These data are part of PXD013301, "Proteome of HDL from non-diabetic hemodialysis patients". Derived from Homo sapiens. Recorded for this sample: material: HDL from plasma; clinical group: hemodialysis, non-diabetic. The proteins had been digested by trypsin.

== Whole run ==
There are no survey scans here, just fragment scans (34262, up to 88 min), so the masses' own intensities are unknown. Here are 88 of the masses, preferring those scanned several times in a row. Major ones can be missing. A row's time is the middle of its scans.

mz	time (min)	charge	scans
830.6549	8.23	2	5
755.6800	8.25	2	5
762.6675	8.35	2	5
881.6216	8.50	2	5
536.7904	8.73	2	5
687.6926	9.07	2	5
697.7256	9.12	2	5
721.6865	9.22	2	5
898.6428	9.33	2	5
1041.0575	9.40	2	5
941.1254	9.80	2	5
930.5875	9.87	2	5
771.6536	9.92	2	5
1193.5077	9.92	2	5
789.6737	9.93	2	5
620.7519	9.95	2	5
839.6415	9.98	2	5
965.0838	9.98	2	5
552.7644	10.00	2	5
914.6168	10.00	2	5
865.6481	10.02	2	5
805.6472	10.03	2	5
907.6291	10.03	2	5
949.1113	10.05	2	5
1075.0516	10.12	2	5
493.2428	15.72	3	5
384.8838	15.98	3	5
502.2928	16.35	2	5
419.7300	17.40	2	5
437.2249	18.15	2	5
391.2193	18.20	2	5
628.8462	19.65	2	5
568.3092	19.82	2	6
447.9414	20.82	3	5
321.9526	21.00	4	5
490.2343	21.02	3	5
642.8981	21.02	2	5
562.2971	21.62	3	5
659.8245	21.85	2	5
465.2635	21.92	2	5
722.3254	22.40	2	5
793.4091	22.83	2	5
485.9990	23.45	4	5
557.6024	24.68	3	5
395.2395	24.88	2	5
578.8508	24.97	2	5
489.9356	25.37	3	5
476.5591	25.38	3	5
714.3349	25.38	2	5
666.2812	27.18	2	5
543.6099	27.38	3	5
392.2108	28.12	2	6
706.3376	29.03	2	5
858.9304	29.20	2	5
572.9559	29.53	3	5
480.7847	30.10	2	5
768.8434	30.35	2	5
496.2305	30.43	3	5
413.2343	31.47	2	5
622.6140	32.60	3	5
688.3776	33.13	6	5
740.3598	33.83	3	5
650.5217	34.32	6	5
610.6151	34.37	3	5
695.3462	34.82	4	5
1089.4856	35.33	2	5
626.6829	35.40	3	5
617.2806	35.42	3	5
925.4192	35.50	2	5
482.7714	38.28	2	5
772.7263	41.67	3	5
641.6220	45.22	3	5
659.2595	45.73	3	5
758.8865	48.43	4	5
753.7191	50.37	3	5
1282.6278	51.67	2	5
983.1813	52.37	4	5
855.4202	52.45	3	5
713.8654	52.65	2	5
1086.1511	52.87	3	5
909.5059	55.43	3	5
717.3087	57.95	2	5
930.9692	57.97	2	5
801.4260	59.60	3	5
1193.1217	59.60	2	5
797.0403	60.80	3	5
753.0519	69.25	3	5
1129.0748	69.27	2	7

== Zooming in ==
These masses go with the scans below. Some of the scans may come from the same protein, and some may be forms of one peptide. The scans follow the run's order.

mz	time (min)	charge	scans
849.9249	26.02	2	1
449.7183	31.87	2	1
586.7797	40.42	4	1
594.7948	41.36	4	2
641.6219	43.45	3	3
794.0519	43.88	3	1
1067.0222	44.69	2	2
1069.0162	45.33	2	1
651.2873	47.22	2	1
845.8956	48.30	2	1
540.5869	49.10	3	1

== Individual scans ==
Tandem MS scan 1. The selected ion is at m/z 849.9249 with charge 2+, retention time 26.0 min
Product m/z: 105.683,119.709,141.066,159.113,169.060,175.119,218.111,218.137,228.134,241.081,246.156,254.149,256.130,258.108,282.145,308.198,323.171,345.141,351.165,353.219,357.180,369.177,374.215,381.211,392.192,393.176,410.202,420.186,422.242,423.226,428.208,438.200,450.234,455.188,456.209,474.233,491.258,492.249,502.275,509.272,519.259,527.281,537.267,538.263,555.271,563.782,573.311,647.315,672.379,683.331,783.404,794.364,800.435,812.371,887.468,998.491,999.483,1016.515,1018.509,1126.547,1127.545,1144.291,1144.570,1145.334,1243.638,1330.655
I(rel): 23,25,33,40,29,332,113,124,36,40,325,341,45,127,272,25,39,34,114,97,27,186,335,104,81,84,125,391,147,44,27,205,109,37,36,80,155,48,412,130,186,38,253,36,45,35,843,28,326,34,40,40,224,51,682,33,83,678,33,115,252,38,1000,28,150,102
Annotation:
ion	m/z
a2+	141.07
b2+	169.06
y1+	175.12
internal VQ	228.13
y2+	246.16
a3+	254.15
internal QE	258.11
b3+	282.15
internal QES	345.14
b4-H2O+	351.17
b4+	369.18
y3+	374.22
b5-H2O+	438.20
b5+	456.21
y4+	502.28
a6+	527.28
b6-H2O+	537.27
b6+	555.27
y10-H2O++	563.78
y5+	573.31
y6+	672.38
b7+	683.33
y7-NH3+	783.40
b8-H2O+	794.36
y7+	800.44
b8+	812.37
y8+	887.47
y9-H2O+	998.49
y9-NH3+	999.48
y9+	1016.52
b11+	1126.55
y10-NH3+	1127.55
y10+	1144.57
y11+	1243.64
Rank 1: D[Dehydrated]ALSSVQESQVAQQAR
Estimated confidence: probable
Lower-ranked matches: nothing close

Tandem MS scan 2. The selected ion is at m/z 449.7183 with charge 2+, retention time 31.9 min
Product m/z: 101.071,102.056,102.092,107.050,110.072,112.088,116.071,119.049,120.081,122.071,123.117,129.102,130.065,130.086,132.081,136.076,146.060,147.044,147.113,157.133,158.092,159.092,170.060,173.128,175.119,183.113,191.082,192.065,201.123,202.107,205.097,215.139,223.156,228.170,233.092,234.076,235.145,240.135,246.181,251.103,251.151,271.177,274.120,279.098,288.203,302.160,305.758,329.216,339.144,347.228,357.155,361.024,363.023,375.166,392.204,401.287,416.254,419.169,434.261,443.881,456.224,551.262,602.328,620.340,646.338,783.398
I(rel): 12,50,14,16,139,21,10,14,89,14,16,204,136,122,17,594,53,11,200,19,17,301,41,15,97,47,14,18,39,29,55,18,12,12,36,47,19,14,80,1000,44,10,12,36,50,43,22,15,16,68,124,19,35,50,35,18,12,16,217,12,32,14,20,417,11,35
Annotation:
ion	m/z
y1-H2O+	129.10
y1-NH3+	130.09
Y immonium	136.08
y1+	147.11
W immonium	159.09
internal TV-CO	173.13
internal TV-H2O	183.11
internal TV	201.12
y2-H2O+	228.17
y2+	246.18
a2+	251.10
internal WS	274.12
b2+	279.10
y5-NH3++	302.16
y3-H2O+	329.22
y3+	347.23
internal WST-H2O	357.16
internal WST	375.17
y6++	392.20
y4-H2O+	416.25
y4+	434.26
y5-H2O+	602.33
y5+	620.34
y6+	783.40
Rank 1: DYWSTVK
Estimated confidence: secure
Lower-ranked matches: nothing close

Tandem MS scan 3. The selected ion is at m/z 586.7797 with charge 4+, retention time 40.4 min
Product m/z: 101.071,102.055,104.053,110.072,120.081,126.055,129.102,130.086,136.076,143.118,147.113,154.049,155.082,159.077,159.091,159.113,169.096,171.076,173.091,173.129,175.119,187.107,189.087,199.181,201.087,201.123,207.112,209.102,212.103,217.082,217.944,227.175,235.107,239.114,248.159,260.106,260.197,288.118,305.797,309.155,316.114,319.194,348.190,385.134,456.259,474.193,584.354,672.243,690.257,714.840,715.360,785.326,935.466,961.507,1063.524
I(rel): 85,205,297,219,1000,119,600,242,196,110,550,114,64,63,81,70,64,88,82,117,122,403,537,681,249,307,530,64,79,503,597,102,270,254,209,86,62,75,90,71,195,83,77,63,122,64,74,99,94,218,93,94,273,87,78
Annotation:
ion	m/z
Q immonium	101.07
E immonium	102.06
M immonium	104.05
H immonium	110.07
F immonium	120.08
y1-H2O+	129.10
y1-NH3+	130.09
Y immonium	136.08
y1+	147.11
internal AT-H2O	155.08
internal AS	159.08
internal AT	173.09
internal SL-CO	173.13
a2+	189.09
internal LL-CO	199.18
internal EA	201.09
internal SL	201.12
internal SF-CO	207.11
internal HA	209.10
b2+	217.08
internal LL	227.18
internal SF	235.11
y2+	248.16
internal MQ	260.11
b3+	288.12
internal AED	316.11
y3+	319.19
internal LSF	348.19
y4+	456.26
y5+	584.35
b7-H2O+	672.24
b7+	690.26
y12++	714.84
b8-H2O+	785.33
y8+	935.47
y9+	1063.52
Rank 1: SEAEDASLLSFMQGYMKHATK
Estimated confidence: secure
Lower-ranked matches: nothing close

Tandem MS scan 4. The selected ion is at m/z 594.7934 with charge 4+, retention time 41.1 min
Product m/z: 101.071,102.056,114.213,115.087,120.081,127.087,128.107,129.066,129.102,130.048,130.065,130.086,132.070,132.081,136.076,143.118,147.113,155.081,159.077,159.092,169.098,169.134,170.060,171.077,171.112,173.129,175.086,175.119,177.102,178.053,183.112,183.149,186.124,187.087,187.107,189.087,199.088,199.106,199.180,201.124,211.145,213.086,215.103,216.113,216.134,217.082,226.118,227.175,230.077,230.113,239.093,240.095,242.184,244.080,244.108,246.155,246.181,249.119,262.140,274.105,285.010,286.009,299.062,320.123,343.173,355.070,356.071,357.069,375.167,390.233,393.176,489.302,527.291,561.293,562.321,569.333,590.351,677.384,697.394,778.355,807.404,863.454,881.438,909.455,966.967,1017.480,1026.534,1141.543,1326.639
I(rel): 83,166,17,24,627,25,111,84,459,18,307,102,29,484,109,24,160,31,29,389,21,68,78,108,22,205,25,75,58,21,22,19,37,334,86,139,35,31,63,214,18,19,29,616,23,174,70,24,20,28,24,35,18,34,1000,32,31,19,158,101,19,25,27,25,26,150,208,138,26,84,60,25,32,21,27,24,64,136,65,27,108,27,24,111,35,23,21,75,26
Annotation:
ion	m/z
F immonium	120.08
y1-H2O+	129.10
y1-NH3+	130.09
Y immonium	136.08
y1+	147.11
W immonium	159.09
internal ST-H2O	171.08
internal VT-CO	173.13
internal VT-H2O	183.11
y3-NH3++	187.11
internal ST	189.09
internal VT	201.12
a2+	216.11
internal TD	217.08
b2+	244.11
y2+	262.14
internal TDG	274.11
internal DGF	320.12
b3+	343.17
internal WST	375.17
y3+	390.23
y4+	489.30
y5+	590.35
y6+	677.38
y13++	807.40
y7+	863.45
y15++	909.46
y16++	966.97
y17++	1017.48
y8+	1026.53
y9+	1141.54
Rank 1: GWVTDGFSSLK[Carbamidomethyl]DYWSTVKDK
Estimated confidence: favoured
Lower-ranked matches: nothing close

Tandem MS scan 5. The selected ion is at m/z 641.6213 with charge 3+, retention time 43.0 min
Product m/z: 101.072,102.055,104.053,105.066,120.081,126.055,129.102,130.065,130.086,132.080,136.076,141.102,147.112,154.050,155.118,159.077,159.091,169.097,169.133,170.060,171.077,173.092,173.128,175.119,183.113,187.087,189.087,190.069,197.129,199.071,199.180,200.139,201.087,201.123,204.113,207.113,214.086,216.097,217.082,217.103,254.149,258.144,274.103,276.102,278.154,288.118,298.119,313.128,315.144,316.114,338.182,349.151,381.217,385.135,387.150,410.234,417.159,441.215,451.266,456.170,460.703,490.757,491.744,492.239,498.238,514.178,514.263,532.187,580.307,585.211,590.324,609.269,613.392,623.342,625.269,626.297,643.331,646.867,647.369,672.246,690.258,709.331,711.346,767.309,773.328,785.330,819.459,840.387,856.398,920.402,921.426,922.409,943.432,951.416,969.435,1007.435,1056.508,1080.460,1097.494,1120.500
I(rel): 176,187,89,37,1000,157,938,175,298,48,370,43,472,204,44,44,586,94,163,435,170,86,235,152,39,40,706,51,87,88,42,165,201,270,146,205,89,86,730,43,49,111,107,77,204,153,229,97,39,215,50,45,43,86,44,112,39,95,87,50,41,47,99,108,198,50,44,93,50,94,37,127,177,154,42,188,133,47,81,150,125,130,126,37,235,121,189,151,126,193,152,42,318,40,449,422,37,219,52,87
Against scan 3, the neutral mass is about 421.25 Da lighter. Shared peaks include scan 3's b2+, b3+, b7+ and y1+.
Annotation:
ion	m/z
Q immonium	101.07
E immonium	102.06
M immonium	104.05
F immonium	120.08
y1-H2O+	129.10
y1-NH3+	130.09
Y immonium	136.08
y1+	147.11
a2+	189.09
b2-H2O+	199.07
b2+	217.08
internal DAS	274.10
y2+	278.15
b3+	288.12
internal AED	316.11
internal QGY	349.15
internal AEDA	387.15
b4+	417.16
y3+	441.22
y7++	460.70
y4+	498.24
b5-H2O+	514.18
b5+	532.19
b6-H2O+	585.21
y5-NH3+	609.27
y5+	626.30
b7-H2O+	672.25
b7+	690.26
y6-CH4SO+	709.33
y6+	773.33
b8-H2O+	785.33
y7-CH4SO+	856.40
y7+	920.40
y8-CH4SO+	943.43
y8+	1007.44
y9+	1120.50
Rank 1: SEAEDASLLSFM[Oxidation]QGYMK
Estimated confidence: secure
Lower-ranked matches: nothing close

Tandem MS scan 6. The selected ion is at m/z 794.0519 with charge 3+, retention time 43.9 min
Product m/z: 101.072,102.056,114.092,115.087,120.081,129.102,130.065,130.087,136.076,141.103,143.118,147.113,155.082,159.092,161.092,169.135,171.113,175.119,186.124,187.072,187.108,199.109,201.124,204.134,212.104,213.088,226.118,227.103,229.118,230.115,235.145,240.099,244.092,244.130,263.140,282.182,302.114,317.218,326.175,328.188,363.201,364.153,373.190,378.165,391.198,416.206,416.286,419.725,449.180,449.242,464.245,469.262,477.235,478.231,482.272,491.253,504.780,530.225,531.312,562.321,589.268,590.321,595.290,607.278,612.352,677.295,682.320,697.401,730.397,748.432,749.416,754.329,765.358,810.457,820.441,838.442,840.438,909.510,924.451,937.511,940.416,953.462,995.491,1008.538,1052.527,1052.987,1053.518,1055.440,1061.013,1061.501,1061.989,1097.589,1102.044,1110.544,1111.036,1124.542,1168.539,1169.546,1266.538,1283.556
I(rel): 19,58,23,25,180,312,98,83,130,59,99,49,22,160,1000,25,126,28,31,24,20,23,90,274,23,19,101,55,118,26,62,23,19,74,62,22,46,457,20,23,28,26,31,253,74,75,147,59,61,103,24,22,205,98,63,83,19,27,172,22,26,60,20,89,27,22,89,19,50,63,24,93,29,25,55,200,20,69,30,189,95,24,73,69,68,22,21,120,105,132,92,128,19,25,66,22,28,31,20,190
Annotation:
ion	m/z
E immonium	102.06
F immonium	120.08
W immonium	159.09
y2+	161.09
b2-H2O+	226.12
b2-NH3+	227.10
b2+	244.13
internal LDP	326.18
a3+	363.20
internal FSE	364.15
b3-H2O+	373.19
b3+	391.20
internal FWD	449.18
b4+	478.23
internal PEVR	482.27
internal WDLD	530.23
b5-H2O+	589.27
b5+	607.28
b6+	754.33
b7+	940.42
y18++	995.49
b8+	1055.44
b18++	1061.01
y11+	1097.59
b19++	1110.54
y20-NH3++	1124.54
b9+	1168.54
b9+ iso1	1169.55
b10-NH3+	1266.54
b10+	1283.56
Rank 1: DKFSEFWDLDPEVRPTSAVAA
Estimated confidence: secure
Lower-ranked matches: nothing close

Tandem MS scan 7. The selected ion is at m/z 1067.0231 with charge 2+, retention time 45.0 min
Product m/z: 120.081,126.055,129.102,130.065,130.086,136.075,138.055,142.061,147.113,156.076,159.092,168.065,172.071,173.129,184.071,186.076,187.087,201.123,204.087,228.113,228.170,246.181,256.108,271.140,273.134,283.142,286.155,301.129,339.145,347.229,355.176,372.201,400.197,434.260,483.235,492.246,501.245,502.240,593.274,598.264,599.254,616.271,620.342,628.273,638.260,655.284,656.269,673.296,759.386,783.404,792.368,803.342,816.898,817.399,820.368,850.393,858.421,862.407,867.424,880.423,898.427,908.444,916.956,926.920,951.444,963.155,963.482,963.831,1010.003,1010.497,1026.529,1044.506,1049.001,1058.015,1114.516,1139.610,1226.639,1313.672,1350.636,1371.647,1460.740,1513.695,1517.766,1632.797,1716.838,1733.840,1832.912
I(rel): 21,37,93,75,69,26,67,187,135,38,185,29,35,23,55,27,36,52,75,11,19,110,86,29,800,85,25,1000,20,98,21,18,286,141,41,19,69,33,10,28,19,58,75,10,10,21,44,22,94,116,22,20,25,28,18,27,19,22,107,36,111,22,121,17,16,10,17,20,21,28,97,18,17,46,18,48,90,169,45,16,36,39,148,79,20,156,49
Relative to scan 2, the neutral mass is about 1234.61 Da heavier. Shared peaks include scan 2's y1+, y2+, y3+, y4+, y5+ and y6+. Shifted by that mass: that scan's b2+ to 1513.70 (b13+ here).
Annotation:
ion	m/z
F immonium	120.08
y1-H2O+	129.10
y1-NH3+	130.09
Y immonium	136.08
y1+	147.11
W immonium	159.09
internal VT-CO	173.13
internal VT	201.12
y2-H2O+	228.17
y2+	246.18
a2+	273.13
internal WV	286.16
b2+	301.13
y3+	347.23
a3+	372.20
b3+	400.20
y4+	434.26
b4-H2O+	483.24
b4+	501.25
internal KDYW	593.27
b5-H2O+	598.26
b5+	616.27
y5+	620.34
b6-H2O+	655.28
b6+	673.30
y13++	759.39
y6+	783.40
a7+	792.37
y14++	816.90
y14++ iso1	817.40
b7+	820.37
b14++	850.39
y15-H2O++	858.42
y15++	867.42
y7-H2O+	880.42
y7+	898.43
y16-NH3++	908.44
y16++	916.96
y17++	1010.00
y17++ iso1	1010.50
y8+	1026.53
p-H2O++	1058.02
y9+	1139.61
y10+	1226.64
y11+	1313.67
b12+	1350.64
y12+	1460.74
b13+	1513.70
y13+	1517.77
y14+	1632.80
y15+	1733.84
y16+	1832.91
Rank 1: [Carbamidomethyl]-GWVTDGFSSLKDYWSTVK
Estimated confidence: uncertain
Lower-ranked matches: nothing close

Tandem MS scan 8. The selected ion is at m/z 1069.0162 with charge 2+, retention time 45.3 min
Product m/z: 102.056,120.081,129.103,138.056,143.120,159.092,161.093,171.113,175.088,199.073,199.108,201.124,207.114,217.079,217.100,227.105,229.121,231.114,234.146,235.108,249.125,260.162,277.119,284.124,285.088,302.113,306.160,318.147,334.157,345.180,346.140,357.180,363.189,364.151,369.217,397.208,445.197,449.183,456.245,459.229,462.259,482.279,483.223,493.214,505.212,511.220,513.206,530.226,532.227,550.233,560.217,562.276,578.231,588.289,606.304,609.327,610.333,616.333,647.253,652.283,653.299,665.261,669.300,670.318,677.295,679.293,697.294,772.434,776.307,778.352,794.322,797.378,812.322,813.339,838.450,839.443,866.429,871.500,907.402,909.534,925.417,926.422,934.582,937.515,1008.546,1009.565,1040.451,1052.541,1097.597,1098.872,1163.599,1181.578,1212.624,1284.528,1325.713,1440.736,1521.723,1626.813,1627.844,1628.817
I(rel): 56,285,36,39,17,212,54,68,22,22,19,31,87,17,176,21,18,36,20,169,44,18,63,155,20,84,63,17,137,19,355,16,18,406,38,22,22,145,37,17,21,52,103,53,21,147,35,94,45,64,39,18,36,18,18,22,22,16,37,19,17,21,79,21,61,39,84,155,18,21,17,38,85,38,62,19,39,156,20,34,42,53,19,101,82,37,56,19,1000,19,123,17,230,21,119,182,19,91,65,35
Relative to scan 6, this peptide measures about 243.12 Da lighter. Recurring here: that scan's y2+ and y11+. Moved by the same mass: scan 6's b4+ to 235.11 (b2+ here), b6+ to 511.22 (b4+ here), b7+ to 697.29 (b5+ here), b8+ to 812.32 (b6+ here), b9+ to 925.42 (b7+ here).
Annotation:
ion	m/z
E immonium	102.06
F immonium	120.08
internal AV-CO	143.12
W immonium	159.09
y2+	161.09
internal AV	171.11
internal PT	199.11
internal DL-CO	201.12
a2+	207.11
b2-H2O+	217.10
internal PE	227.11
internal DL	229.12
b2+	235.11
internal EF-CO	249.13
y3+	260.16
internal EF	277.12
internal WD	302.11
internal FW-CO	306.16
internal FW	334.16
b3-H2O+	346.14
internal PTSA	357.18
b3+	364.15
internal FWD	449.18
internal PTSAV	456.25
a4+	483.22
b4-H2O+	493.21
b4+	511.22
internal WDLD	530.23
internal SEFW	550.23
y7+	616.33
a5+	669.30
b5-H2O+	679.29
b5+	697.29
y8+	772.43
b6-H2O+	794.32
b6+	812.32
y9+	871.50
b7-H2O+	907.40
b7+	925.42
b8+	1040.45
y11+	1097.60
y12+	1212.62
y13+	1325.71
y14+	1440.74
b12+	1521.72
y15+	1626.81
Rank 1: FSEFWDLDPEVRPTSAVAA
Estimated confidence: secure
Lower-ranked matches: nothing close

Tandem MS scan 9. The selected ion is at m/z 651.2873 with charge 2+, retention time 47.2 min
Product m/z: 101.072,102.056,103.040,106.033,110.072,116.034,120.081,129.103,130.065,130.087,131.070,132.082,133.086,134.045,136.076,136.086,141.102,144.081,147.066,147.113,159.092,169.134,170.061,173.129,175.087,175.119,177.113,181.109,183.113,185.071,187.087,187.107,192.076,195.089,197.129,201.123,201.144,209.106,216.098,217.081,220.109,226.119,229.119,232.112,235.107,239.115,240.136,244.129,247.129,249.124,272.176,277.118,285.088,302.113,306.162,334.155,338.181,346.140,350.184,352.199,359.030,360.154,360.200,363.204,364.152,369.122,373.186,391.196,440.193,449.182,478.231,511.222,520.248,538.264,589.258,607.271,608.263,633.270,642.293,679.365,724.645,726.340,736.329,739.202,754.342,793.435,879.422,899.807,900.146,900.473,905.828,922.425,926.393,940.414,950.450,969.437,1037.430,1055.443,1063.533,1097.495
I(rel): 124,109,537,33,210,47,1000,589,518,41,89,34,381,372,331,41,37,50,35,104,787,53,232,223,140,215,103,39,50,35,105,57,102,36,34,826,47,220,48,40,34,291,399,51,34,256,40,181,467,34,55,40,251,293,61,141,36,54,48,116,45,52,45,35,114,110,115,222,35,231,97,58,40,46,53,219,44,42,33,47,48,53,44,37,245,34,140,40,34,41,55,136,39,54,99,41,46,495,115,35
Against scan 6, this peptide measures about 1078.57 Da lighter. Recurring here: that scan's b2+, b3+, b4+, b5+, b6+, b7+ and b8+.
Annotation:
ion	m/z
E immonium	102.06
y1-H2O+	116.03
F immonium	120.08
y1+	134.05
W immonium	159.09
b2-H2O+	226.12
y2-H2O+	229.12
b2+	244.13
y2+	247.13
internal FSE-H2O	346.14
a3+	363.20
internal FSE	364.15
b3-H2O+	373.19
b3+	391.20
internal FWD	449.18
b4+	478.23
b5-H2O+	589.26
b5+	607.27
p-H2O++	642.29
a6+	726.34
b6-H2O+	736.33
b6+	754.34
b7-H2O+	922.43
b7+	940.41
b8-H2O+	1037.43
b8+	1055.44
Rank 1: DKFSEFWDLD
Estimated confidence: secure
Lower-ranked matches: nothing close

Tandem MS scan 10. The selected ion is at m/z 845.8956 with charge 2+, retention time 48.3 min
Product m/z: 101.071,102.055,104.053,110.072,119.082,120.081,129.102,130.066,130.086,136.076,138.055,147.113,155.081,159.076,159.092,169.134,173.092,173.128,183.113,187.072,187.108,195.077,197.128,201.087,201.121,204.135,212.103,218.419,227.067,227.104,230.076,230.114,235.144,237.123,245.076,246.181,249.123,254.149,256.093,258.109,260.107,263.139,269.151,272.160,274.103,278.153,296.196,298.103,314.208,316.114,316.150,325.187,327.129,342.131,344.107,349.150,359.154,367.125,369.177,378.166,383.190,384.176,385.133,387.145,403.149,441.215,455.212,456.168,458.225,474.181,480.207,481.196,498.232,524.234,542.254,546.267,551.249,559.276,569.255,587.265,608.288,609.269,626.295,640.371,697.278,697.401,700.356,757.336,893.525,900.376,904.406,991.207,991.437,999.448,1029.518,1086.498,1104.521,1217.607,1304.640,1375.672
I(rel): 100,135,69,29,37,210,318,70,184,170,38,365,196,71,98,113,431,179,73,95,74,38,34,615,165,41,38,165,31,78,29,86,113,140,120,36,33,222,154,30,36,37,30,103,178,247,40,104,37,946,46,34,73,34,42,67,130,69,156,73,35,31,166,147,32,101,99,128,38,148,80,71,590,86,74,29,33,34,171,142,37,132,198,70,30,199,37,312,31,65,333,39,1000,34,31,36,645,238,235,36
Against scan 5, this peptide measures about 232.07 Da lighter. Shared peaks include scan 5's y1+, y2+, y3+, y4+ and y5+.
Annotation:
ion	m/z
Q immonium	101.07
E immonium	102.06
M immonium	104.05
F immonium	120.08
y1-H2O+	129.10
y1-NH3+	130.09
Y immonium	136.08
y1+	147.11
internal AS	159.08
a2+	173.09
internal DA	187.07
b2+	201.09
internal ED-H2O	227.07
internal ED	245.08
internal ASL-H2O	254.15
internal DAS-H2O	256.09
internal MQ	260.11
internal ASL	272.16
internal DAS	274.10
y2+	278.15
internal SLL-H2O	296.20
b3-H2O+	298.10
internal SLL	314.21
b3+	316.11
internal QGY	349.15
internal EDAS	403.15
y3+	441.22
b5-H2O+	456.17
b5+	474.18
y4+	498.23
a6+	559.28
b6-H2O+	569.26
b6+	587.27
y5-NH3+	609.27
y5+	626.30
b7+	700.36
y6+	757.34
y7+	904.41
y8+	991.44
y9-H2O+	1086.50
y9+	1104.52
y10+	1217.61
y11+	1304.64
y12+	1375.67
Rank 1: AEDASLLSFMQGYMK
Estimated confidence: secure
Lower-ranked matches: nothing close

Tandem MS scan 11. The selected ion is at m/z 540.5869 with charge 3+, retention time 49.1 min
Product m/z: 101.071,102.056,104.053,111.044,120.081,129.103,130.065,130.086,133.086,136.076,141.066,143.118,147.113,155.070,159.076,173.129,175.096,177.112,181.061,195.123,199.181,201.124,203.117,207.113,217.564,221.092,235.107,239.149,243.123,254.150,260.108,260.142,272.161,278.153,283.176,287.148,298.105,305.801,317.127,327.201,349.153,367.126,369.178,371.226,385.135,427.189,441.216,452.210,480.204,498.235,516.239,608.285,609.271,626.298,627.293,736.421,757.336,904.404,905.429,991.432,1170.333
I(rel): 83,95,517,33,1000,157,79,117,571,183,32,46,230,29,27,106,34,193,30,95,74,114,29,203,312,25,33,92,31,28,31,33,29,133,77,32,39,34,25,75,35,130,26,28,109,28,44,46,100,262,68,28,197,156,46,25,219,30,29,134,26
Compared with scan 10, the neutral mass is about 71.04 Da lighter. The peaks in common include scan 10's y1+, y2+, y3+, y4+, y5+, y6+, y7+ and y8+.
Annotation:
ion	m/z
Q immonium	101.07
a1+	102.06
M immonium	104.05
F immonium	120.08
y1-H2O+	129.10
y1-NH3+	130.09
Y immonium	136.08
internal AS-H2O	141.07
y1+	147.11
internal AS	159.08
internal SL-CO	173.13
internal SL	201.12
internal SF-CO	207.11
internal GY	221.09
internal SF	235.11
internal ASL-H2O	254.15
internal MQ	260.11
y2-H2O+	260.14
internal ASL	272.16
y2+	278.15
b3-H2O+	298.11
internal MQG	317.13
internal QGY	349.15
b4-H2O+	385.14
y3+	441.22
y4+	498.24
y5-NH3+	609.27
y5+	626.30
y6+	757.34
y7+	904.40
y8+	991.43
Rank 1: EDASLLSFMQGYMK
Estimated confidence: secure
Lower-ranked matches: nothing close

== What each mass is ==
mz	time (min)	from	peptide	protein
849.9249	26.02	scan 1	D[Dehydrated]ALSSVQESQVAQQAR	APOC3
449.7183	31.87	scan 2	DYWSTVK	APOC3
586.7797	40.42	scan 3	SEAEDASLLSFMQGYMKHATK	APOC3
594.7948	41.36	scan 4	GWVTDGFSSLK[Carbamidomethyl]DYWSTVKDK (uncertain)	APOC3, if the peptide is right
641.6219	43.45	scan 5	SEAEDASLLSFM[Oxidation]QGYMK	APOC3
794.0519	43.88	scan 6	DKFSEFWDLDPEVRPTSAVAA	APOC3
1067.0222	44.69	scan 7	[Carbamidomethyl]-GWVTDGFSSLKDYWSTVK (uncertain)	APOC3, if the peptide is right
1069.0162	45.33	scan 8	FSEFWDLDPEVRPTSAVAA	APOC3
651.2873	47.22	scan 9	DKFSEFWDLD	APOC3
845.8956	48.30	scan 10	AEDASLLSFMQGYMK	APOC3
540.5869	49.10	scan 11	EDASLLSFMQGYMK	APOC3

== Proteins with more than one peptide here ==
- Scans 1, 2, 3, 5, 6, 8, 9, 10 and 11: 9 peptides of Apolipoprotein C-III (APOC3, P02656). These scans cover residues 21-41, 45-60 and 72-99 of its 99 residues. Scans 4 and 7 may belong here too.